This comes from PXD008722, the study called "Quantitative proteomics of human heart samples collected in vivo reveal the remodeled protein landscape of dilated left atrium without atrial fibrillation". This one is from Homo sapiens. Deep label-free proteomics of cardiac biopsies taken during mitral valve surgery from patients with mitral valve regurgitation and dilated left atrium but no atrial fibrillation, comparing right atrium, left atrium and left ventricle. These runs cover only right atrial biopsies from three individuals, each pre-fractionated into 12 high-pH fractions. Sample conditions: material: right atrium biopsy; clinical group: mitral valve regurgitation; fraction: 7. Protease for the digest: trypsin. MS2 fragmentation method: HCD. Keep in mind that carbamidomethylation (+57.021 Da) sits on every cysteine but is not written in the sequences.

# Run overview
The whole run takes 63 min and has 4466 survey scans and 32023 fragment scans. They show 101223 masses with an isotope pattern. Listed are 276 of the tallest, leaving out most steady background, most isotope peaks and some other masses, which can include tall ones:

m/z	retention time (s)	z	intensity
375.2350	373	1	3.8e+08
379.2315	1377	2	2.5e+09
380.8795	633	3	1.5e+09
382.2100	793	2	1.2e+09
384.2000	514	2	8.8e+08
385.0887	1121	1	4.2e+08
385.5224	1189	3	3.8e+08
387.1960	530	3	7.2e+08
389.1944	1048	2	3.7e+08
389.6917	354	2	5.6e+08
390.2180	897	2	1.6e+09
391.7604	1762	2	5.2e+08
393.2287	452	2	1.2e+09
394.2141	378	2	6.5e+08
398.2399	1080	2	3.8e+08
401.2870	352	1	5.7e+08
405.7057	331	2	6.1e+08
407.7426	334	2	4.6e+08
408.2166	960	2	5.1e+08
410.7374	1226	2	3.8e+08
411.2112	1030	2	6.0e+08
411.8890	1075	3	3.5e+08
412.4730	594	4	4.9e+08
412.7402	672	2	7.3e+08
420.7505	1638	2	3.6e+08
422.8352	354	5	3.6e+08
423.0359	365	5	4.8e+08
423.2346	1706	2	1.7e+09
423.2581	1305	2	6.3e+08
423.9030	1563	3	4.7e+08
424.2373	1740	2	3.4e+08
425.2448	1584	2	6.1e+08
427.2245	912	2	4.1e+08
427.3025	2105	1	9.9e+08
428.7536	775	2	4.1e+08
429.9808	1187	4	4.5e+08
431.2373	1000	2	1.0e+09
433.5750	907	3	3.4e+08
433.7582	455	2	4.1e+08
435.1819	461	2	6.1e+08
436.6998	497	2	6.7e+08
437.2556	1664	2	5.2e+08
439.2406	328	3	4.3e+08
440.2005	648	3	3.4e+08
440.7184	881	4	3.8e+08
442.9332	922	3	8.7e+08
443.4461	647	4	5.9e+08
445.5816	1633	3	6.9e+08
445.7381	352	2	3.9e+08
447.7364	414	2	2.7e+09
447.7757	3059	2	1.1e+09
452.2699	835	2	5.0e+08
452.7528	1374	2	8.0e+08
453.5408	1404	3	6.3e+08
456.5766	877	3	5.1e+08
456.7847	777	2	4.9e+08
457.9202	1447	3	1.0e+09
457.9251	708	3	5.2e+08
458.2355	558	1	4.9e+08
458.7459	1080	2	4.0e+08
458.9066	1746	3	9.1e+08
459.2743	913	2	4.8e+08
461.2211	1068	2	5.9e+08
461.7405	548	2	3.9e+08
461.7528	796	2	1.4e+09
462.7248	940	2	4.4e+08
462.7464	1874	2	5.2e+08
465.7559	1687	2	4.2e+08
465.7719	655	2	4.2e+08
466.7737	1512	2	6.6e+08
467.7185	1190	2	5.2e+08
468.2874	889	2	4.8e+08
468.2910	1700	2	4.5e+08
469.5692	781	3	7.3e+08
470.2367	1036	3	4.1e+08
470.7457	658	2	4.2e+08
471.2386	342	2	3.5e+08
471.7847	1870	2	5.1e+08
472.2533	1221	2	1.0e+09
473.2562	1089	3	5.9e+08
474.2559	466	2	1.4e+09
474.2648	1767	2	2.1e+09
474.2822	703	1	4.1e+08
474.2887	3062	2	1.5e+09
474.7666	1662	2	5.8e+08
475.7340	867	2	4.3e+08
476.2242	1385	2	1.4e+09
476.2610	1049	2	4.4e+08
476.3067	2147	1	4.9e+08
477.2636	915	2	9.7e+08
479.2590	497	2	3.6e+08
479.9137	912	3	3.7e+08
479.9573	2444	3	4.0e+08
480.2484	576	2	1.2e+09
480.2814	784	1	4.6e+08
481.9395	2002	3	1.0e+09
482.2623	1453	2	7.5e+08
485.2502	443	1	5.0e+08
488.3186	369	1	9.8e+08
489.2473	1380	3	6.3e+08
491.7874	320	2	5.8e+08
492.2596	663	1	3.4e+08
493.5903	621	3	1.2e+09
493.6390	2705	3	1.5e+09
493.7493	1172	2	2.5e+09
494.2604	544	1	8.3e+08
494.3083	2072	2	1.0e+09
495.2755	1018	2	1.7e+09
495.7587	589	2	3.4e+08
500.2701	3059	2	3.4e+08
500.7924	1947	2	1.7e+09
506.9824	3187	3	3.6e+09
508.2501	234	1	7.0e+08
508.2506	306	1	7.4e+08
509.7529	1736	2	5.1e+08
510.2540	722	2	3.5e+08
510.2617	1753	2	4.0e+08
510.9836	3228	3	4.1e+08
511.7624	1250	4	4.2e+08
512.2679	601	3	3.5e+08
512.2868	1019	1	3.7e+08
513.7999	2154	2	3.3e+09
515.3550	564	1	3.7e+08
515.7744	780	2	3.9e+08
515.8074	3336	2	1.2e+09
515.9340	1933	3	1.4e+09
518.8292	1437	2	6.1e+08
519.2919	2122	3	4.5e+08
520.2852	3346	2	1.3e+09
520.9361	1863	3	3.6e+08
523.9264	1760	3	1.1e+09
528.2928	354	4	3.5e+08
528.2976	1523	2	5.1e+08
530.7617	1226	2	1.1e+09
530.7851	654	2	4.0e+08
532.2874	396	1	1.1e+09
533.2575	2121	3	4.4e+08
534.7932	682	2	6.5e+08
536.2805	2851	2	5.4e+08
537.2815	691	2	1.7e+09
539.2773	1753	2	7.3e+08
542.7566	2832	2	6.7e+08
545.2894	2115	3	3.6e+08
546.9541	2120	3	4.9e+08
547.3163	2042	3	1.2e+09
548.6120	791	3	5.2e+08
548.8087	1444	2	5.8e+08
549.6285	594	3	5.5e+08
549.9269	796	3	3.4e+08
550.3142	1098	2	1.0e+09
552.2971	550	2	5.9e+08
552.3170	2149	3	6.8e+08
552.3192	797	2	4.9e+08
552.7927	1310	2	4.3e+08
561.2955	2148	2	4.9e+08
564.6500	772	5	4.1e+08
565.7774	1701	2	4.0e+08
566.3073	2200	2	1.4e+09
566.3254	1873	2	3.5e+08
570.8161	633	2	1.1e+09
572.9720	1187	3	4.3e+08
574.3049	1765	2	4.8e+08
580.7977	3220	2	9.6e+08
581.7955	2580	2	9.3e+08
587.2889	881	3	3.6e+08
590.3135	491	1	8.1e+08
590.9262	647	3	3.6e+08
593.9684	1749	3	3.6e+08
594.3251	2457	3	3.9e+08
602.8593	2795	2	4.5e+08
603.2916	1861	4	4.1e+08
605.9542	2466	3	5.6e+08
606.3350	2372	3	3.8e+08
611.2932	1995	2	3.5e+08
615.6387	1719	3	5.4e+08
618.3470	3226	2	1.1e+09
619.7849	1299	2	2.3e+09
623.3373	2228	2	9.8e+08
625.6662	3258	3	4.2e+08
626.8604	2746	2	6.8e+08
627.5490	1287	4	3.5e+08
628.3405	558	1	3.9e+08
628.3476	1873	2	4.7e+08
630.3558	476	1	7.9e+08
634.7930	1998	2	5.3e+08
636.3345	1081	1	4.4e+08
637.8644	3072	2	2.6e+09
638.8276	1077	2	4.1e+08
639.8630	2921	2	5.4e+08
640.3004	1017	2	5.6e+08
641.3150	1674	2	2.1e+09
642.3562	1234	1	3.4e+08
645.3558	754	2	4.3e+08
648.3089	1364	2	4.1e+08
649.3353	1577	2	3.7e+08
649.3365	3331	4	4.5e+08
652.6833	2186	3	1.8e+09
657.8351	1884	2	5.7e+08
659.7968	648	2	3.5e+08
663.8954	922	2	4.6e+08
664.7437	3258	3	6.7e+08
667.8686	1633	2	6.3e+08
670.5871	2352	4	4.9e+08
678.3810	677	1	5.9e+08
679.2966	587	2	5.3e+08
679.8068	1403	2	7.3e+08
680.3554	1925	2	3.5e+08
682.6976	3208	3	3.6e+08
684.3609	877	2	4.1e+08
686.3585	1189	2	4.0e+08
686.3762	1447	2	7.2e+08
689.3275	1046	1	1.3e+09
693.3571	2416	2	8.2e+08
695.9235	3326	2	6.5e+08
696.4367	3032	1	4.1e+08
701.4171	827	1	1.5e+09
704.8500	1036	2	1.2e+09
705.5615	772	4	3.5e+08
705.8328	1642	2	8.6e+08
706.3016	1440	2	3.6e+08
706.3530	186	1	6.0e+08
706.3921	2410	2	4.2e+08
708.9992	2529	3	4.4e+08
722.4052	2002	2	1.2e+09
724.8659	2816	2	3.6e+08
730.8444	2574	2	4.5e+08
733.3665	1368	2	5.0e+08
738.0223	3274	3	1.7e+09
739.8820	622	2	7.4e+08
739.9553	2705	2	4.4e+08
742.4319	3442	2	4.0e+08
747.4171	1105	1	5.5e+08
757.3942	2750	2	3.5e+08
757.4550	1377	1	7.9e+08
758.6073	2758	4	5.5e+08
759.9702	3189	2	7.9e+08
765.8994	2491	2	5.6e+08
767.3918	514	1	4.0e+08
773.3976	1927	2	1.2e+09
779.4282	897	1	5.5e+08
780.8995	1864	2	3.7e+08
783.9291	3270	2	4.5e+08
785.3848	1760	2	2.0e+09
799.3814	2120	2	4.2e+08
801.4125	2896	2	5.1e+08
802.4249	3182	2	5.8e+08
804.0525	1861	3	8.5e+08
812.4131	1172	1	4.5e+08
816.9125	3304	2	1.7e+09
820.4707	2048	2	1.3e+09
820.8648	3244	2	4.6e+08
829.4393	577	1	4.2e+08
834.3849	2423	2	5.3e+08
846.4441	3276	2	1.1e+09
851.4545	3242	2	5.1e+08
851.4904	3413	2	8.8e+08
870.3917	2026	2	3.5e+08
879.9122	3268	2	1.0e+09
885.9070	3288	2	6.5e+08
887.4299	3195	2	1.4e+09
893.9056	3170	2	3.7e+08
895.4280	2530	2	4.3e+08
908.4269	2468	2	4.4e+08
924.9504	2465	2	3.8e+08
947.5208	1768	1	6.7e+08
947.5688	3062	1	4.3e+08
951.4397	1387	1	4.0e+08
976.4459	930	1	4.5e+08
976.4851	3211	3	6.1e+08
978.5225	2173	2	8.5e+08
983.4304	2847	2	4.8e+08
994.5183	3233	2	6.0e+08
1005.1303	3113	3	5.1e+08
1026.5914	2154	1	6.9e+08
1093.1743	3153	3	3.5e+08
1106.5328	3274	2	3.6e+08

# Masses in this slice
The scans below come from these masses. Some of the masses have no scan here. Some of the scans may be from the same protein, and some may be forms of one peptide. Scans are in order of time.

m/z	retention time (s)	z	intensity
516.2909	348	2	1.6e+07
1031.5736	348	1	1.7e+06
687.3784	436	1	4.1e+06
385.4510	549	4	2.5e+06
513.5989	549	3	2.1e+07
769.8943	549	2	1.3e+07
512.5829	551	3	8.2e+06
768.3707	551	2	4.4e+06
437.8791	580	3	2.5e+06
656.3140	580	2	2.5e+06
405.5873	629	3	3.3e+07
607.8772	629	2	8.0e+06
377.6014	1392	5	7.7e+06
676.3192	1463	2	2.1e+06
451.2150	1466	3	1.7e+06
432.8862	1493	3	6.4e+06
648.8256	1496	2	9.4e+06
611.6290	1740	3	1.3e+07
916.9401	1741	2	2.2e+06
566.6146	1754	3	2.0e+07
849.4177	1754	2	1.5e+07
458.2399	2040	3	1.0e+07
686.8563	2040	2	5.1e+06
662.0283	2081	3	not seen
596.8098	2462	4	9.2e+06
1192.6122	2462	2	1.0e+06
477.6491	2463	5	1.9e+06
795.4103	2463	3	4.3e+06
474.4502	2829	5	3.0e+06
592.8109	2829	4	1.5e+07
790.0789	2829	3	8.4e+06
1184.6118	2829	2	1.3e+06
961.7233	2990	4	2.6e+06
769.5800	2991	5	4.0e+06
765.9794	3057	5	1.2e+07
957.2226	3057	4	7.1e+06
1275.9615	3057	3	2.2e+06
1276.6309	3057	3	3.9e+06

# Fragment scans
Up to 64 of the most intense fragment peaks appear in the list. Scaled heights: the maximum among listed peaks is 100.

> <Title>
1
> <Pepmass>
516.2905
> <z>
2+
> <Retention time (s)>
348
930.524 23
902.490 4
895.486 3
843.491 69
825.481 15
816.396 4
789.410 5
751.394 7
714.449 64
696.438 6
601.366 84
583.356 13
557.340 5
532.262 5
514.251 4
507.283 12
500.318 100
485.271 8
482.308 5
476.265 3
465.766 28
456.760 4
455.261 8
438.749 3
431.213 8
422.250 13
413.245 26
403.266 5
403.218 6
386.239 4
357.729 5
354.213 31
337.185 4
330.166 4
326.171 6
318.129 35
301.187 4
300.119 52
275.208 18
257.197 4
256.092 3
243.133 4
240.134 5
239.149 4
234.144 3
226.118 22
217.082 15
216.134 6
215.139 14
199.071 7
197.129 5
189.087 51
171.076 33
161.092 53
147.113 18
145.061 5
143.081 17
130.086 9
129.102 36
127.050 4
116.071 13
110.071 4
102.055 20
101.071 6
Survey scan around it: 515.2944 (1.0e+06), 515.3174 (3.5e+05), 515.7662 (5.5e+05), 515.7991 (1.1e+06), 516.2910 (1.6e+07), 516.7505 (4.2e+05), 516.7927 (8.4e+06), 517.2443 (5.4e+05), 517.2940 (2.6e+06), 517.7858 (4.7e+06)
Annotation: y1 +K 147.113, y2 +K 275.208, y3 +Q 403.266, y4 +P 500.318, y5 +T 601.366, y5(2+) 301.187, y6 +I 714.449, y6(2+) 357.729, y7 +E 843.491, y7(2+) 422.250, y8 +S 930.524, y8(2+) 465.766, b2 +TS 189.087, b3 +E 318.129, b4 +I 431.213, b5 +T 532.262, y1-18 129.102, y1-17 130.086, y2-18 257.197, y3-17 386.239, y4-18 482.308, y5-18 583.356, y6-18 696.438, y7-18 825.481, y7-18(2+) 413.245, y8-18(2+) 456.760, b2-18 171.076, b3-18 300.119, b5-18 514.251, a2 161.092, a4 403.218, precursor-18(2+) 507.283, int IT-18 197.129, int SE-18 199.071, int IT 215.139, int SE 217.082, int PQ 226.118, int EI 243.133, int SEI 330.166, int PQK 354.213, int TPQK 455.261, Imm-Q 101.071, Imm-E 102.055
Potential peptides:
1. TSEITPQKK, confident

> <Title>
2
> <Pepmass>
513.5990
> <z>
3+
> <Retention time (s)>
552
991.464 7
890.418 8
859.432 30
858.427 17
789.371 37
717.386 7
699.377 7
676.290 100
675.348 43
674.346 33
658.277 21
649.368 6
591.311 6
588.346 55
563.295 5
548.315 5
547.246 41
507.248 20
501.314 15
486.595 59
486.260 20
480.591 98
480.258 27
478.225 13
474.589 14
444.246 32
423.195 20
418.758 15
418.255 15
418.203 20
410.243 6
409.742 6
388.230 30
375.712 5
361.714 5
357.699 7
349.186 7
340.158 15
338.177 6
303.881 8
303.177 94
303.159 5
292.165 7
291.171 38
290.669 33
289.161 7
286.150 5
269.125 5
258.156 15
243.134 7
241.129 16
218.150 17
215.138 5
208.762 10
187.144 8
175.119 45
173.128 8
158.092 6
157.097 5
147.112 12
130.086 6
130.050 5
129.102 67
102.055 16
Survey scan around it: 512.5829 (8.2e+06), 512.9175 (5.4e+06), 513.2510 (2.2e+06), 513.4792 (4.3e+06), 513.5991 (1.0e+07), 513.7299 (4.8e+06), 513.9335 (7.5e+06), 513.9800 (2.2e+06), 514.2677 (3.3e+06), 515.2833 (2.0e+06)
Annotation: y1 +R 175.119, y2 +Q 303.177, y3 +D 418.203, y4 +E 547.246, y5 +E 676.290, y6 +I 789.371, y7 +T 890.418, y8 +T 991.464, b2 +KY 292.165, b4 +KQ 548.315, b5 +T 649.368, b6(2+) +T 375.712, y1-17 158.092, y2-17 286.150, y5-18 658.277, int QTTI 444.246, Imm-E 102.055
Potential peptides:
1. KYKQTTIEEDQR, confident

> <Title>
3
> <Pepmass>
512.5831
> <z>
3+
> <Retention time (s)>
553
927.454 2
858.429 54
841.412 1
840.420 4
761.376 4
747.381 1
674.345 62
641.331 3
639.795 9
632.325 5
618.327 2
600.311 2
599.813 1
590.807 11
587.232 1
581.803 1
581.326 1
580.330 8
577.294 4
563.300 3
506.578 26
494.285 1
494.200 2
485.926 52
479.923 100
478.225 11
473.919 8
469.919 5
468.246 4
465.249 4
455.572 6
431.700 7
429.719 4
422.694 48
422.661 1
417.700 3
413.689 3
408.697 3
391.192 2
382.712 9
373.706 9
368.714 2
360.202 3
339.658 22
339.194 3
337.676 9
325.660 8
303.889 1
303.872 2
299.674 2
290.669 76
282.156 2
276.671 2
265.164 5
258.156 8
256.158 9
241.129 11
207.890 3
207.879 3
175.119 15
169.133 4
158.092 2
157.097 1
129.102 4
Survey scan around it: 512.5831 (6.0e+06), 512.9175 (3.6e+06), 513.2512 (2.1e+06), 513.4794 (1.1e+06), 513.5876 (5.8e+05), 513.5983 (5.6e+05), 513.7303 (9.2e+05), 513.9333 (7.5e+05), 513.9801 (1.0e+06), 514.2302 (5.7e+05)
Annotation: y1 +R 175.119, y3 +SE 391.192, y4 +S 478.225, y5 +V 577.294, y6 +P 674.345, y6(2+) 337.676, y7 +S 761.376, y8 +P 858.429, y8(2+) 429.719, y11(2+) +PRS[+79.9663] 639.795, b2 +TR 258.156, b4(2+) +PR 256.158, b5(2+) +S[+79.9663] 339.658, b7(2+) +PS 431.700, y1-17 158.092, y8-18 840.420, y8-17 841.412, y9-98 927.454, y11-98(2+) 590.807, b2-17 241.129, b4-17 494.285, b5-98 580.330, b5-98(2+) 290.669, b6-98(2+) 339.194, b7-98(2+) 382.712, b7-18(2+) 422.694, b12-98(2+) 632.325, precursor-98(3+) 479.923, precursor-18(3+) 506.578, int PSPVS 468.246
Potential peptides:
1. TRPRS[+79.9663]PSPVSSER, confident

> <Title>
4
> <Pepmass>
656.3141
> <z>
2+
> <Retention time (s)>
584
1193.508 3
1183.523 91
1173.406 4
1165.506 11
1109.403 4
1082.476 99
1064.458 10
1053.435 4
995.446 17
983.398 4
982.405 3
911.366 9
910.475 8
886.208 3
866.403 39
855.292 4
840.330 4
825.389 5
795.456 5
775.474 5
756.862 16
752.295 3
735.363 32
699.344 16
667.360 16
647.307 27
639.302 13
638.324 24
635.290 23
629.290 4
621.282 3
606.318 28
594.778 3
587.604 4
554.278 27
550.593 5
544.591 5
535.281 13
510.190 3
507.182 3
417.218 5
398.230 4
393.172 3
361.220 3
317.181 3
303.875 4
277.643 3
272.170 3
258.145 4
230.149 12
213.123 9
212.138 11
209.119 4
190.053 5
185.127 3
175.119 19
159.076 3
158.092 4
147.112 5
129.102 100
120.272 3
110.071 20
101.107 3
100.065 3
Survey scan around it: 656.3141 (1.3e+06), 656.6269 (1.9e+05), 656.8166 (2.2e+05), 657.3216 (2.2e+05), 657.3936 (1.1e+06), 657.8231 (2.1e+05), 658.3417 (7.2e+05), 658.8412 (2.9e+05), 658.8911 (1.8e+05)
Annotation: y1 +R 175.119, y3 +SV 361.220, y5 +SS 535.281, y6 +A 606.318, y7 +E 735.363, y8 +M 866.403, y9 +E 995.446, y10 +S 1082.476, y11 +T 1183.523, b2 +KT 230.149, b3 +S 317.181, y1-17 158.092, y10-18 1064.458, y11-18 1165.506, b2-18 212.138, b2-17 213.123, a1 101.107, precursor-18(2+) 647.307, int AS 159.076
Potential peptides:
1. KTSEMEASSSVR, confident

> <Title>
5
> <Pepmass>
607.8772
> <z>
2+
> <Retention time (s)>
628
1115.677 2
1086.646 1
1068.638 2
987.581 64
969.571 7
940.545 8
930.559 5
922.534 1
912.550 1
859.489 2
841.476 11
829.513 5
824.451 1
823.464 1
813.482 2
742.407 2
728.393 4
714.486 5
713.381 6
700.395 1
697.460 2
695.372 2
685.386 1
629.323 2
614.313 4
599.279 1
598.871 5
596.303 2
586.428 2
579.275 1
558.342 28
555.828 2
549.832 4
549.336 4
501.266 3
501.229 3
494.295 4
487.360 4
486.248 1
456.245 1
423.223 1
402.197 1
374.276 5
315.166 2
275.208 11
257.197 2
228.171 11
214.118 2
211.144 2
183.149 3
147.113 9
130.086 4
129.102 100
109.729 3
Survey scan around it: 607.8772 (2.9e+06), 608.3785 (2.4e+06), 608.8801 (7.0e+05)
Annotation: y1 +K 147.113, y2 +K 275.208, y3 +V 374.276, y4 +L 487.360, y5 +V 586.428, y6 +Q 714.486, y7 +D 829.513, y8 +T 930.559, y9 +G 987.581, y9(2+) 494.295, y10 +K 1115.677, y10(2+) 558.342, b2 +VK 228.171, b5 +GTD 501.266, b6 +Q 629.323, b6(2+) 315.166, b7 +V 728.393, b8 +L 841.476, b9 +V 940.545, b10 +K 1068.638, y1-18 129.102, y1-17 130.086, y6-17 697.460, y8-18 912.550, y9-18 969.571, y10-18(2+) 549.336, y10-17(2+) 549.832, b2-17 211.144, b8-18 823.464, b8-17 824.451, b9-18 922.534, a3 257.197, a7 700.395, a8 813.482, precursor-18(2+) 598.871, int KGTD 402.197, int DQVL 456.245
Potential peptides:
1. VKGTDQVLVKK, confident

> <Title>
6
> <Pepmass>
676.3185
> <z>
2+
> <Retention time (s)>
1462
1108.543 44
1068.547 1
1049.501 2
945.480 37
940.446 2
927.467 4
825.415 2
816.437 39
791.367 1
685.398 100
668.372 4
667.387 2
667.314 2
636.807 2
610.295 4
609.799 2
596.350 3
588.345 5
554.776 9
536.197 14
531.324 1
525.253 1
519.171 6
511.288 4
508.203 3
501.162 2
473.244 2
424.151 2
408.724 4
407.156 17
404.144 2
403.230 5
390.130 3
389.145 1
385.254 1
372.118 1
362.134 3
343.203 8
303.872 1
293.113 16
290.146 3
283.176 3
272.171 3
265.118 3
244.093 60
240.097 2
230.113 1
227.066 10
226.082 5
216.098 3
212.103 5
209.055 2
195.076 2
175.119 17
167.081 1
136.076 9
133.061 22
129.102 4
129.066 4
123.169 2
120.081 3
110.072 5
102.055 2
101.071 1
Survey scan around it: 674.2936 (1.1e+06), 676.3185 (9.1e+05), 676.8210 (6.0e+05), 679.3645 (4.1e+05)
Annotation: y1 +R 175.119, y2 +D 290.146, y3 +L 403.230, y4 +K 531.324, y5 +G 588.345, y6 +P 685.398, y6(2+) 343.203, y7 +M 816.437, y7(2+) 408.724, y8 +E 945.480, y8(2+) 473.244, y9 +Y 1108.543, y9(2+) 554.776, b2 +DQ 244.093, b3 +Y 407.156, b4 +E 536.197, y6-18 667.387, y6-17 668.372, y8-18 927.467, y10-18(2+) 609.799, y10-17(2+) 610.295, b2-18 226.082, b2-17 227.066, b3-18 389.145, b3-17 390.130, b4-17 519.171, a2 216.098, a4 508.203, precursor-18(2+) 667.314, int YE-28 265.118, int PGK 283.176, int YE 293.113, int YEM 424.151, int PGKLD 511.288, Imm-Q 101.071, Imm-E 102.055, Imm-Y 136.076
Potential peptides:
1. DQYEMPGKLDR, confident

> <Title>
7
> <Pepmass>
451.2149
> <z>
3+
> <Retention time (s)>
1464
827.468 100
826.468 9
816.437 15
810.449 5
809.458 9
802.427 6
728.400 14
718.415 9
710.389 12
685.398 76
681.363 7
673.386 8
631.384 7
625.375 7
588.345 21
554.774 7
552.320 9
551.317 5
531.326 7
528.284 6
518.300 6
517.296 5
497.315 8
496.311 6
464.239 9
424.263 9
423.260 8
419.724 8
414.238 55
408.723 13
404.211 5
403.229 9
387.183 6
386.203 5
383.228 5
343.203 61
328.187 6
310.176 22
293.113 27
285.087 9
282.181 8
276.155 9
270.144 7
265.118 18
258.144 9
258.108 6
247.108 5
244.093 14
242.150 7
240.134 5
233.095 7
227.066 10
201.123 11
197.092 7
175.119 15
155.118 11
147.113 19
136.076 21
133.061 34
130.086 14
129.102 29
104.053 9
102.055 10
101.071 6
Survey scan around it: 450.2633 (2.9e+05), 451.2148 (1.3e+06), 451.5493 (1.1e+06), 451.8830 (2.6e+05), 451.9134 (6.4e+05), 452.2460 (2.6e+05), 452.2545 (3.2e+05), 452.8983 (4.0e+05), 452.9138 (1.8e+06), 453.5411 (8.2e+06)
The same neutral mass as scan 6, in a different charge state and at about the same time. Recurring here: that scan's y3, y4, y5, y6, y6(2+), y7, y7(2+) and y9(2+).
Annotation: y1 +R 175.119, y3 +LD 403.229, y4 +K 531.326, y5 +G 588.345, y6 +P 685.398, y6(2+) 343.203, y7 +M 816.437, y7(2+) 408.723, y9(2+) +YE 554.774, b2 +DQ 244.093, y3-17 386.203, y8-18(2+) 464.239, b2-17 227.066, Imm-Q 101.071, Imm-E 102.055, Imm-M 104.053, Imm-Y 136.076
Potential peptides:
1. DQYEMPGKLDR, confident

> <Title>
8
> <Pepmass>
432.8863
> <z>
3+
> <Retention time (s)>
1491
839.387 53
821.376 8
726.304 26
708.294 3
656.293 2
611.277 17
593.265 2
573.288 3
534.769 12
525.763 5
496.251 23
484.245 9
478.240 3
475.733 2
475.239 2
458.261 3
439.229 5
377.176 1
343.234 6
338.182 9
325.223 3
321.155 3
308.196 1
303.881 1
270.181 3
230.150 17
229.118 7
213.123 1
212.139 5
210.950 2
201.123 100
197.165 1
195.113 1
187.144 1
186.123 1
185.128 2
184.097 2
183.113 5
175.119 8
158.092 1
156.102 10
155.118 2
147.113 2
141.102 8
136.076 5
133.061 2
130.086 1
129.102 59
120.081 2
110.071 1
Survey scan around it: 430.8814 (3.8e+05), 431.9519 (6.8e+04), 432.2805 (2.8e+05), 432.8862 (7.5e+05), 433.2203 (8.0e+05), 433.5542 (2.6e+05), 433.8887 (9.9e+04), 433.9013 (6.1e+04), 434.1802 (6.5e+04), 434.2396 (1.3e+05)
Annotation: y1 +R 175.119, y2 +Y 338.182, y3 +T 439.229, y4 +G 496.251, y5 +D 611.277, y6 +D 726.304, y7 +L 839.387, y8(2+) +K 484.245, y9(2+) +T 534.769, b2 +DI 229.118, b4 +TK 458.261, y1-17 158.092, y2-17 321.155, y4-18 478.240, y5-18 593.265, y6-18 708.294, y7-18 821.376, y8-18(2+) 475.239, y8-17(2+) 475.733, y9-18(2+) 525.763, a2 201.123, int TK-18 212.139, int TK 230.150, int ITK-18 325.223, int ITK 343.234, Imm-Y 136.076
Potential peptides:
1. DITKLDDGTYR, confident

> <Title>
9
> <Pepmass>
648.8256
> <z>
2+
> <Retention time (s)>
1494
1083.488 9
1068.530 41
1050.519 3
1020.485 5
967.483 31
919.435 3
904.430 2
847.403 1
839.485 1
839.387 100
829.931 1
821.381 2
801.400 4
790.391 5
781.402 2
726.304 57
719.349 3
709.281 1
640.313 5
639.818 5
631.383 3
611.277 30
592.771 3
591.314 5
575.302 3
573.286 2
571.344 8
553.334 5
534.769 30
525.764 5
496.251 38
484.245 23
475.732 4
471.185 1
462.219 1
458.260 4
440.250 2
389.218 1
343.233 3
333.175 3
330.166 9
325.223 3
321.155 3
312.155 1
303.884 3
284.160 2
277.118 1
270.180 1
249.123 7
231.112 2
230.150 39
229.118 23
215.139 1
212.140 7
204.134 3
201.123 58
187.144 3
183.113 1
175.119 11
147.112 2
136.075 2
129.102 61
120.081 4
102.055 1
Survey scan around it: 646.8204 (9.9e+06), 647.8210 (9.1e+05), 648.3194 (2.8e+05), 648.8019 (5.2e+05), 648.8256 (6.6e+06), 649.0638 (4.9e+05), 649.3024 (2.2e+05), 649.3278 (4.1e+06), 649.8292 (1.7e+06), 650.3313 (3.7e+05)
Same neutral mass as scan 8, at another charge and at about the same time. Recurring here: scan 8's b4, y1, y4, y5, y6, y7, y8(2+) and y9(2+).
Annotation: y1 +R 175.119, y4 +GTY 496.251, y5 +D 611.277, y6 +D 726.304, y7 +L 839.387, y8 +K 967.483, y8(2+) 484.245, y9 +T 1068.530, y9(2+) 534.769, y10(2+) +I 591.314, b2 +DI 229.118, b3 +T 330.166, b4 +K 458.260, b5 +L 571.344, b7 +DD 801.400, y2-17 321.155, y6-17 709.281, y7-18 821.381, y8-17(2+) 475.732, y9-18 1050.519, y9-18(2+) 525.764, b3-18 312.155, b4-18 440.250, b5-18 553.334, a2 201.123, precursor-18(2+) 639.818, precursor-17(2+) 640.313, int IT-28 187.144, int TK-18 212.140, int IT 215.139, int TK 230.150, int ITK-18 325.223, int ITK 343.233, Imm-Y 136.075
Potential peptides:
1. DITKLDDGTYR, confident

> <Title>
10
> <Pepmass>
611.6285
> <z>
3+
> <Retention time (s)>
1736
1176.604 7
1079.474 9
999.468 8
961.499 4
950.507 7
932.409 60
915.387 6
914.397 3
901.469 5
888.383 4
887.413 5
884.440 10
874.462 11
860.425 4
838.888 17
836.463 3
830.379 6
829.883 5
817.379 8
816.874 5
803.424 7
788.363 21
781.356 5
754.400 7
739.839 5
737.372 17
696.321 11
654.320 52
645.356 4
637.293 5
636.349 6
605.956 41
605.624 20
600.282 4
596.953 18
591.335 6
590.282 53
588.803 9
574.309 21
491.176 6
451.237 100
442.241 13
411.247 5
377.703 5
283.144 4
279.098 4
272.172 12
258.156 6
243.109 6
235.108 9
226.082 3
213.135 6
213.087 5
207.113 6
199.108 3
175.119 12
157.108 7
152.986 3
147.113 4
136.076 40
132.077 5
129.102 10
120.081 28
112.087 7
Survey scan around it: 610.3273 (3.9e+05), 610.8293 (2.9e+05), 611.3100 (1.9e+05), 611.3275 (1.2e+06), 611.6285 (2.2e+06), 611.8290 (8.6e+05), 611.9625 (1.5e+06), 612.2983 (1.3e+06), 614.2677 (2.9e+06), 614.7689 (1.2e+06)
Annotation: y1 +R 175.119, y2 +P 272.172, y4 +YR 591.335, y5 +Y 754.400, y5(2+) 377.703, y6 +F 901.469, y6(2+) 451.237, y8(2+) +YD 590.282, y10(2+) +PD 696.321, y11(2+) +S 739.839, y12(2+) +P 788.363, y13(2+) +T 838.888, b2 +RT 258.156, b4 +PS 442.241, b6 +PD 654.320, b7 +Y 817.379, b8 +D 932.409, b9 +F 1079.474, b12(2+) +YYR 781.356, b13(2+) +P 829.883, y1-18 157.108, y3-17 411.247, y4-17 574.309, y5-17 737.372, y6-17 884.440, y7-17 999.468, y13-17(2+) 830.379, b6-17 637.293, b8-18 914.397, b8-17 915.387, precursor-18(3+) 605.624, precursor-17(3+) 605.956, int TP 199.108, int PD 213.087, int DY 279.098, int PDYD 491.176, Imm-R-17 112.087, Imm-F 120.081, Imm-Y 136.076
Potential peptides:
1. RTPSPDYDFYYRPR, confident

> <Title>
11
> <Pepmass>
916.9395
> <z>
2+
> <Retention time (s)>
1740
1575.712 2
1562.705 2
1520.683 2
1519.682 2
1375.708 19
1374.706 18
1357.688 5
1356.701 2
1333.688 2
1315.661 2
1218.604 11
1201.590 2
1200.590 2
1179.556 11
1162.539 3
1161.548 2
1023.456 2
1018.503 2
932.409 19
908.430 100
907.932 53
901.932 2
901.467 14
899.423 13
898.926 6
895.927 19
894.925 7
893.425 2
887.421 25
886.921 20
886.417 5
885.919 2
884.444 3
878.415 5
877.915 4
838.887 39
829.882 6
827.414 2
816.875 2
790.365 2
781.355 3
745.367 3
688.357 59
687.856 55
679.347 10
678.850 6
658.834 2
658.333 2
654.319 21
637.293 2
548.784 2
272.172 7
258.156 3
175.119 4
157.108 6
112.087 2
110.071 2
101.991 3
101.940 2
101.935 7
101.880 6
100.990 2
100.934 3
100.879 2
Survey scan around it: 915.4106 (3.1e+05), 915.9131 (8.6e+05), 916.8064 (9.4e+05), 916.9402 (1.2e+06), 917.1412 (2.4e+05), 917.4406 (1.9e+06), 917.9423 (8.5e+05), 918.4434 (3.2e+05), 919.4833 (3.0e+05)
Same neutral mass as scan 10, in a different charge state and at about the same time. Shared peaks include scan 10's b6, b8, b12(2+), b13(2+), y1, y2, y6 and y13(2+).
Annotation: y1 +R 175.119, y2 +P 272.172, y6 901.467, y8 +YD 1179.556, y12 1575.712, y13(2+) +T 838.887, b2 +RT 258.156, b6 654.319, b8 +YD 932.409, b12(2+) 781.355, b13(2+) +P 829.882, y1-18 157.108, y6-17 884.444, y8-18 1161.548, y8-17 1162.539, b6-17 637.293, precursor-18(2+) 907.932, precursor-17(2+) 908.430, Imm-R-17 112.087
Potential peptides:
1. RTPSPDYDFYYRPR, probable

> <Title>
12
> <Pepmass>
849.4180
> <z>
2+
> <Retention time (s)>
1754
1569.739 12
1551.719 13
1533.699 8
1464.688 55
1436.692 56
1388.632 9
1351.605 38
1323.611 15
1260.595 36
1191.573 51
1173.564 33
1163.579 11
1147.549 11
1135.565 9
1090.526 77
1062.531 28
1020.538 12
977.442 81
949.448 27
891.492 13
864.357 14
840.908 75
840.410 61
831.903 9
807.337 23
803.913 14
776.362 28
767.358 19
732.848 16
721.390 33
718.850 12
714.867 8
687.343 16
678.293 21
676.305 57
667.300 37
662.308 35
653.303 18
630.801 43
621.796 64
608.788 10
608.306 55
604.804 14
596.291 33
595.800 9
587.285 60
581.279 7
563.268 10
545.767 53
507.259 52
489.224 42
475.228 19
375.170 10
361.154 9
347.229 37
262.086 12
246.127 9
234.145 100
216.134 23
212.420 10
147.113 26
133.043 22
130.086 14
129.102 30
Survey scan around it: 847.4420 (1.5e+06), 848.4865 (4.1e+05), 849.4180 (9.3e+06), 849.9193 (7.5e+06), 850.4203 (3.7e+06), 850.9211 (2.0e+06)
Annotation: y1 +K 147.113, y2 +S 234.145, y3 +I 347.229, y4 +C 507.259, y5 +T 608.306, y6 +L 721.390, y8 +GI 891.492, y9 +E 1020.538, y10 +D 1135.565, y12(2+) +HR 714.867, b5 563.268, b6 +D 678.293, b7 +E 807.337, b8 +G 864.357, b9 +I 977.442, b9(2+) 489.224, b10 +L 1090.526, b10(2+) 545.767, b11 +T 1191.573, b11(2+) 596.291, b12 +C 1351.605, b12(2+) 676.305, b13 +I 1464.688, b13(2+) 732.848, b14 +S 1551.719, b14(2+) 776.362, y1-18 129.102, y1-17 130.086, y2-18 216.134, b11-18 1173.564, b11-18(2+) 587.285, b12-18(2+) 667.300, b14-18 1533.699, b14-18(2+) 767.358, a9 949.448, a10 1062.531, a11 1163.579, a12 1323.611, a13 1436.692, precursor-18(2+) 840.410, precursor-17(2+) 840.908, int TC 262.086, int CIS 361.154, int LTC 375.170, Imm-C(cam) 133.043
Potential peptides:
1. [-17.0265]-QASHRDEGILTCISK, confident

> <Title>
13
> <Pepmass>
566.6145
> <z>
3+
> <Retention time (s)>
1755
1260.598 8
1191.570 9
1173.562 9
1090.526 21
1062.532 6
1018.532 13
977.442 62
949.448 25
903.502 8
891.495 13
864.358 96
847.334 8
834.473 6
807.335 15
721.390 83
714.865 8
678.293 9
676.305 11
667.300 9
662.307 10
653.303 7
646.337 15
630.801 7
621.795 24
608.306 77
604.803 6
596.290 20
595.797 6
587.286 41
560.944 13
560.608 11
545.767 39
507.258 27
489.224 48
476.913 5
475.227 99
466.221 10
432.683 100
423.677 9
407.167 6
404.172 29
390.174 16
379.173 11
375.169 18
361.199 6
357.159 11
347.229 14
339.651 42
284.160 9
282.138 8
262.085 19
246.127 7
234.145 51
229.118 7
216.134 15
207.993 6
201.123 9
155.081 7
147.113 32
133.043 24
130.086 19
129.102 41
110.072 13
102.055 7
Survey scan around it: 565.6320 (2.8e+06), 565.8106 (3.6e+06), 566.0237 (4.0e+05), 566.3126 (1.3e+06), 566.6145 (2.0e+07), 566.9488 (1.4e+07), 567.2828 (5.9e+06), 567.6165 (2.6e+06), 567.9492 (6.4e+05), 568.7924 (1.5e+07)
The same neutral mass as scan 12, in a different charge state and at about the same time. The peaks in common include scan 12's y1, y2, y3, y4, y5, y6, y8 and y12(2+).
Annotation: y1 +K 147.113, y2 +S 234.145, y3 +I 347.229, y4 +C 507.258, y5 +T 608.306, y6 +L 721.390, y6(2+) 361.199, y7 +I 834.473, y8 +G 891.495, y11(2+) +RDE 646.337, y12(2+) +H 714.865, y12(3+) 476.913, b4 407.167, b5(2+) +R 282.138, b6 +D 678.293, b6(2+) 339.651, b7 +E 807.335, b7(2+) 404.172, b8 +G 864.358, b8(2+) 432.683, b9 +I 977.442, b9(2+) 489.224, b10 +L 1090.526, b10(2+) 545.767, b11 +T 1191.570, b11(2+) 596.290, b12(2+) +C 676.305, y1-18 129.102, y1-17 130.086, y2-18 216.134, b8-17 847.334, b8-18(2+) 423.677, b11-18 1173.562, b11-18(2+) 587.286, b12-18(2+) 667.300, a2 155.081, a4 379.173, a9 949.448, a10 1062.532, precursor-18(3+) 560.608, int IS 201.123, int TC 262.085, int LTC-18 357.159, int LTC 375.169, Imm-E 102.055, Imm-H 110.072, Imm-C(cam) 133.043, precursor-18(3+)+i 560.944
Potential peptides:
1. [-17.0265]-QASHRDEGILTCISK, confident

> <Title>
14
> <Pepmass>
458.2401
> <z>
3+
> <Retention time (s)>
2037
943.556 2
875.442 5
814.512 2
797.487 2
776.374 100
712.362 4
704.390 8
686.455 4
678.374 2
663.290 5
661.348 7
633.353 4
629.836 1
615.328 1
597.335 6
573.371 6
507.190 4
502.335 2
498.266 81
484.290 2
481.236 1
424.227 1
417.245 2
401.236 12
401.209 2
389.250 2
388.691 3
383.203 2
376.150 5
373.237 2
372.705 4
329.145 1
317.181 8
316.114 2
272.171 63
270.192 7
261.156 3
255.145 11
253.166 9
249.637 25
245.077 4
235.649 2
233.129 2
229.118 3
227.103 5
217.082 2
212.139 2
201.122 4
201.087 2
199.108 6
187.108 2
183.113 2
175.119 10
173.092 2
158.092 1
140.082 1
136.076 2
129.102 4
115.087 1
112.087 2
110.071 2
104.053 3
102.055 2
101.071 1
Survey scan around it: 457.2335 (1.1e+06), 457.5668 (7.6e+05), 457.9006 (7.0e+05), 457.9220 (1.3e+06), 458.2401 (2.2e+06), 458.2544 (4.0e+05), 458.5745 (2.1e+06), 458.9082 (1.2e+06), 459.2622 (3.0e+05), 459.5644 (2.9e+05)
Annotation: y1 +R 175.119, y2 +P 272.171, y4 +PE 498.266, y4(2+) 249.637, y5 +V 597.335, y6 +D 712.362, b2 +LR 270.192, b3 +M 401.236, b3(2+) 201.122, b5 +PY 661.348, b6 +D 776.374, b6(2+) 388.691, b7 +V 875.442, y1-17 158.092, y2-17 255.145, y3-18 383.203, y4-17 481.236, b2-17 253.166, a3 373.237, a5 633.353, int PE-28 199.108, int PE 227.103, int PYD 376.150, int MPYD 507.190, Imm-E 102.055, Imm-M 104.053, Imm-R-17 112.087, Imm-Y 136.076
Potential peptides:
1. LRMPYDVPEPR, confident
Another precursor seems to contribute: LDEAEQLALKGGK/3 at m/z 457.92, with b2 229.118, y3 261.156, y4 389.250, y5 502.335, y6 573.371, y7 686.455, y8 814.512, y9 943.556

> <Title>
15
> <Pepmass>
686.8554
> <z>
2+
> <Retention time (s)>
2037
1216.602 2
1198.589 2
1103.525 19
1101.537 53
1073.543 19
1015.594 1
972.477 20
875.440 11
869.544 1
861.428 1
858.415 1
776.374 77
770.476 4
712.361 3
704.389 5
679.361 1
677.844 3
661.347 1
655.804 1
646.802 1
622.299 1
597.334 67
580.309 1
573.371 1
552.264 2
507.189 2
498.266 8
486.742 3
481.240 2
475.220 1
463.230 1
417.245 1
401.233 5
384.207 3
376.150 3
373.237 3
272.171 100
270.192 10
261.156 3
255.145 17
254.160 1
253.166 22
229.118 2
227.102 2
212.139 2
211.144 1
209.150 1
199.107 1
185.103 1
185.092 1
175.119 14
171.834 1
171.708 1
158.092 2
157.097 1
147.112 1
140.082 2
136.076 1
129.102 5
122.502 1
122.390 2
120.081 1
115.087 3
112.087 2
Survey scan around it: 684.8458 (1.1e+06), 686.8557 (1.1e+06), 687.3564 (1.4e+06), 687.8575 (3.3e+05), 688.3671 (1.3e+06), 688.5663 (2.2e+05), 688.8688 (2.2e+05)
Same neutral mass as scan 14, at another charge and at about the same time. Shared peaks include that scan's b5, b6, b7, y1, y2, y4, y5 and y6.
Annotation: y1 +R 175.119, y2 +P 272.171, y4 +PE 498.266, y5 +V 597.334, y6 +D 712.361, y8 +PY 972.477, y8(2+) 486.742, y9 +M 1103.525, y9(2+) 552.264, b2 +LR 270.192, b3 +M 401.233, b5 +PY 661.347, b6 +D 776.374, b7 +V 875.440, b9 +PE 1101.537, b10 +P 1198.589, y1-17 158.092, y2-18 254.160, y2-17 255.145, y4-17 481.240, y5-17 580.309, b2-17 253.166, b3-17 384.207, b7-17 858.415, a3 373.237, a9 1073.543, precursor-18(2+) 677.844, int PE-28 199.107, int PE 227.102, int PYD 376.150, int PYDV 475.220, int MPYD 507.189, Imm-R-17 112.087, Imm-Y 136.076
Potential peptides:
1. LRMPYDVPEPR, confident

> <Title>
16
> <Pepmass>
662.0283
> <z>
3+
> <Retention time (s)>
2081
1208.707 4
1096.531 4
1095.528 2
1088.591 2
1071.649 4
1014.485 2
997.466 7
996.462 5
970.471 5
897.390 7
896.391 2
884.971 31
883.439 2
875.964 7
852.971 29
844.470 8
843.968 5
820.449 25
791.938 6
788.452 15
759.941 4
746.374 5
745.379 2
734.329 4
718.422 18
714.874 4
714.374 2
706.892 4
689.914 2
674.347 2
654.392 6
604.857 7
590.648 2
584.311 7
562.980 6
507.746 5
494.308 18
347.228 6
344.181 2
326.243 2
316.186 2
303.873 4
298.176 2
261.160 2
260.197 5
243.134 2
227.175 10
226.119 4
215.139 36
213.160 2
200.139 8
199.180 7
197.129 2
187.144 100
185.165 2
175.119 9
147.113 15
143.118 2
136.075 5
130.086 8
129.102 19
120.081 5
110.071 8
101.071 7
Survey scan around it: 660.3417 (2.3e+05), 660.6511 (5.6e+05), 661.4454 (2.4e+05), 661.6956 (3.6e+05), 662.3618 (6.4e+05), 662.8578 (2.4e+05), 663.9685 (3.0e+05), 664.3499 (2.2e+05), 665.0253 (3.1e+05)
Annotation: y1 +K 147.113, y2 +I 260.197, y3 +S 347.228, y10 1071.649, y11 +H 1208.707, y11(2+) 604.857, y12(2+) +V 654.392, y13(2+) +A 689.914, y14(2+) +G 718.422, y15(2+) +M[+15.9949] 791.938, y16(2+) +G 820.449, y17(2+) +E 884.971, b2 +TL 215.139, b3 +E 344.181, y1-18 129.102, y1-17 130.086, y15-64(2+) 759.941, y16-64(2+) 788.452, y17-64(2+) 852.971, y17-18(2+) 875.964, b2-18 197.129, a2 187.144, a3 316.186, int LE 243.134, Imm-H 110.071
Potential peptides:
1. TLEGM[+15.9949]GAVHALRGEVVSIK at M+1, confident

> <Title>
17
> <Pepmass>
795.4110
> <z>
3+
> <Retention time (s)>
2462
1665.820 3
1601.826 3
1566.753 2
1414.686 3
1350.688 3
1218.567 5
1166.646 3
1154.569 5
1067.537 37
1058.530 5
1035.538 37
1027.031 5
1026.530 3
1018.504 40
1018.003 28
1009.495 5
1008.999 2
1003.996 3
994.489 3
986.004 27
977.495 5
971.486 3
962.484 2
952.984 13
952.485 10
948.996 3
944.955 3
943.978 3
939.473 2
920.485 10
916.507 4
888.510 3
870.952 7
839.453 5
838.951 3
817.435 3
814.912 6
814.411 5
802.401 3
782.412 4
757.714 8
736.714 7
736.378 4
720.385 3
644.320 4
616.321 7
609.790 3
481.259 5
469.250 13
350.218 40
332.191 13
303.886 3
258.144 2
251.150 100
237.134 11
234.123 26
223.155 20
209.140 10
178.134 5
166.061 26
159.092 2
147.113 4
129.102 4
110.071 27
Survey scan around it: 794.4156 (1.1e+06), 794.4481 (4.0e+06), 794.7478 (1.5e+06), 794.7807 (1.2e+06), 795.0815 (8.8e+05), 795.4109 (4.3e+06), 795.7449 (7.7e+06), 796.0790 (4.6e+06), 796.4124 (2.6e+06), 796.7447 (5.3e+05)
Annotation: y1 +K 147.113, y3 +GQ 332.191, y4 +H 469.250, y5 +F 616.321, y6 +W 802.401, y10 1218.567, y10(2+) 609.790, y12 +PV 1414.686, y14(2+) +GR 814.411, y15(2+) +I 870.952, y16(2+) +Y 952.485, y17(2+) +M 1018.003, y18(2+) +V 1067.537, y19(3+) +H 757.714, b2 +LH 251.150, b3 +V 350.218, b4 +M 481.259, b5 +Y 644.320, b10 1166.646, y1-18 129.102, y2-17 258.144, y10-64 1154.569, y12-64 1350.688, y14-64(2+) 782.412, y15-64(2+) 838.951, y16-64(2+) 920.485, y16-17(2+) 943.978, y17-64(2+) 986.004, y17-18(2+) 1008.999, y17-17(2+) 1009.495, y18-64(2+) 1035.538, y18-18(2+) 1058.530, b17-17(2+) 1018.504, a2 223.155, int HV-28 209.140, int HV 237.134, Imm-H 110.071, Imm-W 159.092, y14(2+)+i 814.912, y15-64(2+)+i 839.453, y16(2+)+i 952.984
Potential peptides:
1. LHVMYIGRPVPAM[+15.9949]TWFHGQK, confident

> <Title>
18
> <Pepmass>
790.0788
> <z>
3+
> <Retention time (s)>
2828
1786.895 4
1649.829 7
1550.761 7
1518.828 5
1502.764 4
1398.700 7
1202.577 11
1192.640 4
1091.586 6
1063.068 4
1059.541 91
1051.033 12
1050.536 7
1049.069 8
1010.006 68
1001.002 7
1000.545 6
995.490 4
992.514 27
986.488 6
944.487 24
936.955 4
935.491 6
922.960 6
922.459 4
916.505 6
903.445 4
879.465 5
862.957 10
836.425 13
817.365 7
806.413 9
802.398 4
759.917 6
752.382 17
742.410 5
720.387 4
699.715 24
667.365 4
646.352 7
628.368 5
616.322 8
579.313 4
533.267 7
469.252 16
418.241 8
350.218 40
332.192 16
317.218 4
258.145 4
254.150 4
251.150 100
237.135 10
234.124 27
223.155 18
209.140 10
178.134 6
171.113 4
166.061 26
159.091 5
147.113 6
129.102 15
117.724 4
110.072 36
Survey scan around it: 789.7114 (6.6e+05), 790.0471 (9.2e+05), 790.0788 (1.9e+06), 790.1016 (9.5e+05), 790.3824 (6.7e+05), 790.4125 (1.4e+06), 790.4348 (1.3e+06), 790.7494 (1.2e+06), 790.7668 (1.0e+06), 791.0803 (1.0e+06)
Compared with scan 17, this peptide measures about 16.00 Da lighter. The peaks in common include that scan's b2, b3, y1, y3, y4, y5 and y6. Shifted by that mass, divided by the ion's charge: scan 17's y10 to 1202.577, y12 to 1398.700, y14(2+) to 806.413, y15(2+) to 862.957, y16(2+) to 944.487.
Annotation: y1 +K 147.113, y3 +GQ 332.192, y4 +H 469.252, y5 +F 616.322, y6 +W 802.398, y7 +T 903.445, y10 +PAM 1202.577, y12 +PV 1398.700, y14(2+) +GR 806.413, y15(2+) +I 862.957, y16(2+) +Y 944.487, y17(2+) +M 1010.006, y18(2+) +V 1059.541, y19(3+) +H 752.382, b2 +LH 251.150, b3 +V 350.218, y1-18 129.102, y2-17 258.145, y17-18(2+) 1001.002, y18-17(2+) 1051.033, a2 223.155, int IG 171.113, int HV-28 209.140, int HV 237.135, Imm-H 110.072, Imm-W 159.091
Potential peptides:
1. LHVMYIGRPVPAMTWFHGQK, confident

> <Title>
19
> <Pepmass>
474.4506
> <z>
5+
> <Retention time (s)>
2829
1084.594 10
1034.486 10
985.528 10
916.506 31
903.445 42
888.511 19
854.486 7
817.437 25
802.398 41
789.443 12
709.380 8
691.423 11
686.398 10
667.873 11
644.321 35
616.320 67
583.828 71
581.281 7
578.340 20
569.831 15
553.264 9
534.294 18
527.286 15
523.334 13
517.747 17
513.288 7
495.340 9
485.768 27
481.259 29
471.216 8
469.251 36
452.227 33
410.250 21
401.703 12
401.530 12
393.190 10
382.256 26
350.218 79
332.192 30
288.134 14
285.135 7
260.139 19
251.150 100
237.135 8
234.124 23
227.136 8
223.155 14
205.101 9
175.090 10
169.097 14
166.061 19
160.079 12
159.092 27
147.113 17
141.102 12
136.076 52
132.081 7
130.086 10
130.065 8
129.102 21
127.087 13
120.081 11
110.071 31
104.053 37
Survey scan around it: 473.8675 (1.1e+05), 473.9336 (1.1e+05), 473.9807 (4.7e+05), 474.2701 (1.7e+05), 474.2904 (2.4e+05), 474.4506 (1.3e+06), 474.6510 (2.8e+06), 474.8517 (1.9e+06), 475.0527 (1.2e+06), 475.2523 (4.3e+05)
Same neutral mass as scan 18, at another charge and at about the same time. Shared peaks include scan 18's b2, b3, y1, y3, y4, y5, y6 and y7.
Annotation: y1 +K 147.113, y3 +GQ 332.192, y4 +H 469.251, y5 +F 616.320, y6 +W 802.398, y6(2+) 401.703, y7 +T 903.445, y7(2+) 452.227, y8 +M 1034.486, y8(2+) 517.747, y9(2+) +A 553.264, y10(3+) +P 401.530, b2 +LH 251.150, b3 +V 350.218, b4 +M 481.259, b5 +Y 644.321, b8(2+) +IGR 485.768, b9(2+) +P 534.294, b10(2+) +V 583.828, b12(2+) +PA 667.873, y1-18 129.102, y1-17 130.086, y6-17(2+) 393.190, a2 223.155, int PA-28 141.102, int PA 169.097, int HV 237.135, int TW-28 260.139, int FH 285.135, int TW 288.134, int GRPV 410.250, int WFH 471.216, Imm-M 104.053, Imm-H 110.071, Imm-F 120.081, Imm-Y 136.076, Imm-W 159.092
Potential peptides:
1. LHVMYIGRPVPAMTWFHGQK, confident

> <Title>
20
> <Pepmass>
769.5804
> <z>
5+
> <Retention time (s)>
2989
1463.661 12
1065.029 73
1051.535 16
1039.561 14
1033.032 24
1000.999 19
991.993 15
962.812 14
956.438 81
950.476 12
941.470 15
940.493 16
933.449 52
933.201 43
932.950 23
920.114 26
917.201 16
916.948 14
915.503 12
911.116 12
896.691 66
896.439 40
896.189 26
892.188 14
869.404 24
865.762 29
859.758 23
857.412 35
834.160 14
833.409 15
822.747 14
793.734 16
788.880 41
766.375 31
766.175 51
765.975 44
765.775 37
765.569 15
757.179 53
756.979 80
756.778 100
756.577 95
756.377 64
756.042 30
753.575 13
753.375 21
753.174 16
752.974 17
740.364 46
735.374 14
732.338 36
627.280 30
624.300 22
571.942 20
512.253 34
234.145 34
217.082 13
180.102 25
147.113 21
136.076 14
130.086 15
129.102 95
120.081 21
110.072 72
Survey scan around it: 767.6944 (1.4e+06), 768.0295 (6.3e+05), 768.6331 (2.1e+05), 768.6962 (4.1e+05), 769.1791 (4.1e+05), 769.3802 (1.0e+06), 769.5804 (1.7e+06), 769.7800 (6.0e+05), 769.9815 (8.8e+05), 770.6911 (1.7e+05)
Annotation: y1 +K 147.113, y2 +S 234.145, y4 +FM 512.253, y5 +D 627.280, y6 +L 740.364, y7 +E 869.404, y8 +S 956.438, y10(2+) +YK 624.300, y12 +SE 1463.661, y12(2+) 732.338, y13(2+) +L 788.880, y14(2+) +H 857.412, y14(3+) 571.942, b16(2+) 950.476, b17(2+) +T 1000.999, b18(2+) +Q 1065.029, b19(3+) +H 756.042, b20(3+) +L 793.734, b21(3+) +S 822.747, b22(3+) +E 865.762, b23(3+) +Y 920.114, b24(3+) +K 962.812, y1-18 129.102, y1-17 130.086, b16-18(2+) 941.470, b17-18(2+) 991.993, precursor-64(5+) 756.377, precursor-18(5+) 765.569, precursor-17(5+) 765.775, int SE 217.082, Imm-H 110.072, Imm-F 120.081, Imm-Y 136.076, precursor-64(5+)+i 756.577, precursor-64(5+)+2i 756.778, precursor-64(5+)+3i 756.979, precursor-17(5+)+i 765.975, precursor-17(5+)+2i 766.175, precursor-17(5+)+3i 766.375
Potential peptides:
1. IM[+15.9949]AEREDEELLRPVTTTQHLSEYKSELDFMSK at M+2, likely
2. IMAEREDEELLRP[+15.9949]VTTTQHLSEYKSELDFMSK at M+2, unlikely
Localization is not certain.

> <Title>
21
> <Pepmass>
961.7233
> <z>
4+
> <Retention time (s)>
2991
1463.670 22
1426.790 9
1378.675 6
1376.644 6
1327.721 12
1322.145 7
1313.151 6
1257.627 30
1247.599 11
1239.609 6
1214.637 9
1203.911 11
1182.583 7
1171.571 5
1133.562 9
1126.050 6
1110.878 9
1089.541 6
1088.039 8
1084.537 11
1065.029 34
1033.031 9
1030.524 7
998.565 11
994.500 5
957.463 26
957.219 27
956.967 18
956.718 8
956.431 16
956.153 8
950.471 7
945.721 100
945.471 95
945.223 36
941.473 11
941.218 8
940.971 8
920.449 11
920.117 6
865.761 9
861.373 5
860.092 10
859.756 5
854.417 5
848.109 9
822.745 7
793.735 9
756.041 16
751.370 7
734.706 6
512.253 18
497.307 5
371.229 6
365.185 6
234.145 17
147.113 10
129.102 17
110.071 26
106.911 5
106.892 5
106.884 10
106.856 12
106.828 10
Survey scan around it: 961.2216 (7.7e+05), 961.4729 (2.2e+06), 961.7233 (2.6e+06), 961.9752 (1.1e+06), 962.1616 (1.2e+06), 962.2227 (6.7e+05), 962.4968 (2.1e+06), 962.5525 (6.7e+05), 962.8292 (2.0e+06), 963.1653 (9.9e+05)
Annotation: y1 +K 147.113, y2 +S 234.145, y3 +M 365.185, y4 +F 512.253, y8 956.431, y9 +K 1084.537, y10 +Y 1247.599, y11 +E 1376.644, y12 +S 1463.670, y25(3+) 994.500, b7 861.373, b12(2+) 751.370, b16(2+) 950.471, b18(2+) +TQ 1065.029, b19(2+) +H 1133.562, b19(3+) 756.041, b20(3+) +L 793.735, b21(3+) +S 822.745, b22(3+) +E 865.761, b23(3+) +Y 920.117, b28(3+) 1110.878, y1-18 129.102, b16-18(2+) 941.473, precursor-64(4+) 945.223, precursor-18(4+) 956.718, precursor-17(4+) 956.967, Imm-H 110.071, b23(3+)+i 920.449, precursor-64(4+)+i 945.471, precursor-64(4+)+2i 945.721, precursor-17(4+)+i 957.219, precursor-17(4+)+2i 957.463
Potential peptides:
1. IM[+15.9949]AEREDEELLRPVTTTQHLSEYKSELDFMSK at M+2, probable

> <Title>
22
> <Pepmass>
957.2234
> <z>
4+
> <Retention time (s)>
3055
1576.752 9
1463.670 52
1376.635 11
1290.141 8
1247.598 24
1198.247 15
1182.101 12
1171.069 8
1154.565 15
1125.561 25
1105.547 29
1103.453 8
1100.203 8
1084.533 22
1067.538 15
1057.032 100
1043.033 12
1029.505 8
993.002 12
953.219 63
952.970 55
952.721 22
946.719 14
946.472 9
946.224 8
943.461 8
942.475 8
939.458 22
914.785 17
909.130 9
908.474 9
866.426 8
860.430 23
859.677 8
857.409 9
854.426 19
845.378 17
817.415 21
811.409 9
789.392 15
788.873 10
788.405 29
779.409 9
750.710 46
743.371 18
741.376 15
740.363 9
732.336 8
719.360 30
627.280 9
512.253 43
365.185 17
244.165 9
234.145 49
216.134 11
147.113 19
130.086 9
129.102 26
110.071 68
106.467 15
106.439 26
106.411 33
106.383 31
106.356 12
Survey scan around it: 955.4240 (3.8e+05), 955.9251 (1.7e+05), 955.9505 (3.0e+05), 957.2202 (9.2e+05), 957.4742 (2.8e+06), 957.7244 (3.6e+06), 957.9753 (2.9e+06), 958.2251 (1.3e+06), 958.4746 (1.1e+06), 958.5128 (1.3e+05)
Annotation: y1 +K 147.113, y2 +S 234.145, y3 +M 365.185, y4 +F 512.253, y5 +D 627.280, y6 +L 740.363, y9 +KSE 1084.533, y10 +Y 1247.598, y11 +E 1376.635, y12 +S 1463.670, y12(2+) 732.336, y13 +L 1576.752, y13(2+) 788.873, y14(2+) +H 857.409, y20(2+) 1171.069, y23(3+) +LLR 908.474, b7 845.378, b12(2+) 743.371, b16(2+) 942.475, b17(2+) +T 993.002, b18(2+) +Q 1057.032, b19(2+) +H 1125.561, b19(3+) 750.710, b20(2+) +L 1182.101, b20(3+) 788.405, b21(3+) +S 817.415, b22(2+) +E 1290.141, b22(3+) 860.430, b23(3+) +Y 914.785, b26(3+) +KSE 1029.505, b28(3+) +LD 1105.547, b29(3+) +F 1154.565, b30(3+) +M 1198.247, y1-18 129.102, y1-17 130.086, y2-18 216.134, precursor-18(4+) 952.721, precursor-17(4+) 952.970, Imm-H 110.071, precursor-17(4+)+i 953.219
Potential peptides:
1. IMAEREDEELLRPVTTTQHLSEYKSELDFMSK, confident

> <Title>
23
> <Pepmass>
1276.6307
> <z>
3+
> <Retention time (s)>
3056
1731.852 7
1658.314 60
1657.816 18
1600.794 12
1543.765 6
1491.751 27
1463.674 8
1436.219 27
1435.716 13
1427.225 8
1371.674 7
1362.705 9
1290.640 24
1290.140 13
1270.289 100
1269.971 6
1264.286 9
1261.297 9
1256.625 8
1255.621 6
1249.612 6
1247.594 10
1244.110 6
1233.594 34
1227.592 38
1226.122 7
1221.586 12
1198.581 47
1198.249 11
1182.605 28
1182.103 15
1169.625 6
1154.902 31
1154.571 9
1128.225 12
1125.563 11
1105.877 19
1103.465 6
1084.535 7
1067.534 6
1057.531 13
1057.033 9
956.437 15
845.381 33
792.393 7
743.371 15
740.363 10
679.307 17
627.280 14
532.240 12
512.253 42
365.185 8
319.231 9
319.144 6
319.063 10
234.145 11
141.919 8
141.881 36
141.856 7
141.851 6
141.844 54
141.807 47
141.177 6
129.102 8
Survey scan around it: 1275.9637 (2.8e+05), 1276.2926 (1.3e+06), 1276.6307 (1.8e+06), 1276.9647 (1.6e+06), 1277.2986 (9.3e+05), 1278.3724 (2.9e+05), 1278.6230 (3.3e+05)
Annotation: y2 +SK 234.145, y3 +M 365.185, y4 +F 512.253, y5 +D 627.280, y6 +L 740.363, y8 +SE 956.437, y9 +K 1084.535, y10 +Y 1247.594, y12 +SE 1463.674, b7 845.381, b9 +EE 1103.465, b12(2+) +LLR 743.371, b18(2+) 1057.033, b19(2+) +H 1125.563, b20(2+) +L 1182.103, b22(2+) +SE 1290.140, b23(2+) +Y 1371.674, b24(2+) +K 1435.716, b26(2+) +SE 1543.765, b28(2+) +LD 1657.816, y1-18 129.102, precursor-17(3+) 1270.289, b18(2+)+i 1057.531, b20(2+)+i 1182.605, b22(2+)+i 1290.640, b24(2+)+i 1436.219, b28(2+)+i 1658.314
Potential peptides:
1. IMAEREDEELLRPVTTTQHLSEYKSELDFMSK at M+2, probable

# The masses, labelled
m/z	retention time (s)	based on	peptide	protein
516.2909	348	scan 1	TSEITPQKK	TTN
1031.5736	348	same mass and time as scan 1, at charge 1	TSEITPQKK	TTN
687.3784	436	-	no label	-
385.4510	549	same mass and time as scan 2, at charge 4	KYKQTTIEEDQR	TTN
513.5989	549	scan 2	KYKQTTIEEDQR	TTN
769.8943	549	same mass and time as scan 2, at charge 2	KYKQTTIEEDQR	TTN
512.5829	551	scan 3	TRPRS[+79.9663]PSPVSSER	TTN
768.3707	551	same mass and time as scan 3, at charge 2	TRPRS[+79.9663]PSPVSSER	TTN
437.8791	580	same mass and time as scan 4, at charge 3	KTSEMEASSSVR	TTN
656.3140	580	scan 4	KTSEMEASSSVR	TTN
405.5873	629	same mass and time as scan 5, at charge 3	VKGTDQVLVKK	TTN
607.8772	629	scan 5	VKGTDQVLVKK	TTN
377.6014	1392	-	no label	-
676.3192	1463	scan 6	DQYEMPGKLDR	TTN
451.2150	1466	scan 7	DQYEMPGKLDR	TTN
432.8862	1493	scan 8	DITKLDDGTYR	TTN
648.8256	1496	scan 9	DITKLDDGTYR	TTN
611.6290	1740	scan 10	RTPSPDYDFYYRPR	TTN
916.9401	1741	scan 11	RTPSPDYDFYYRPR	TTN
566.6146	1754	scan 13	[-17.0265]-QASHRDEGILTCISK	TTN
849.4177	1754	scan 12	[-17.0265]-QASHRDEGILTCISK	TTN
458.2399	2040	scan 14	LRMPYDVPEPR	TTN
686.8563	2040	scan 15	LRMPYDVPEPR	TTN
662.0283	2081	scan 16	TLEGM[+15.9949]GAVHALRGEVVSIK at M+1	TTN
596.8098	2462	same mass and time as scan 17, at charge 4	LHVMYIGRPVPAM[+15.9949]TWFHGQK	TTN
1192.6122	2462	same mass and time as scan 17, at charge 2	LHVMYIGRPVPAM[+15.9949]TWFHGQK	TTN
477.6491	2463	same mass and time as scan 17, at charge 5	LHVMYIGRPVPAM[+15.9949]TWFHGQK	TTN
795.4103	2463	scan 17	LHVMYIGRPVPAM[+15.9949]TWFHGQK	TTN
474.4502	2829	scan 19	LHVMYIGRPVPAMTWFHGQK	TTN
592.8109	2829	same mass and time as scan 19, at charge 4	LHVMYIGRPVPAMTWFHGQK	TTN
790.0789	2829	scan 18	LHVMYIGRPVPAMTWFHGQK	TTN
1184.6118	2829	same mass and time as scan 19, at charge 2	LHVMYIGRPVPAMTWFHGQK	TTN
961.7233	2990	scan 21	IM[+15.9949]AEREDEELLRPVTTTQHLSEYKSELDFMSK at M+2	TTN
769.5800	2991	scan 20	IM[+15.9949]AEREDEELLRPVTTTQHLSEYKSELDFMSK at M+2 (site uncertain)	TTN
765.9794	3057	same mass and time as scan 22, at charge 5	IMAEREDEELLRPVTTTQHLSEYKSELDFMSK	TTN
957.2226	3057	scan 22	IMAEREDEELLRPVTTTQHLSEYKSELDFMSK	TTN
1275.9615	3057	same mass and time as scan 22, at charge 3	IMAEREDEELLRPVTTTQHLSEYKSELDFMSK	TTN
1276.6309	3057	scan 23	IMAEREDEELLRPVTTTQHLSEYKSELDFMSK at M+2	TTN

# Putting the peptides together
- Scans 1, 2, 3, 4, 5, 6, 7, 8, 9, 10, 11, 12, 13, 14, 15, 16, 17, 18, 19, 20, 21, 22 and 23: 13 peptides of Titin (TTN, Q8WZ42). These scans cover residues 31575-31594, 31957-31975, 32211-32221, 32557-32567, 32895-32917, 32935-32945, 32997-33010, 33123-33154, 33241-33253, 33428-33439, 33884-33892 and 34025-34039 of its 34350 residues.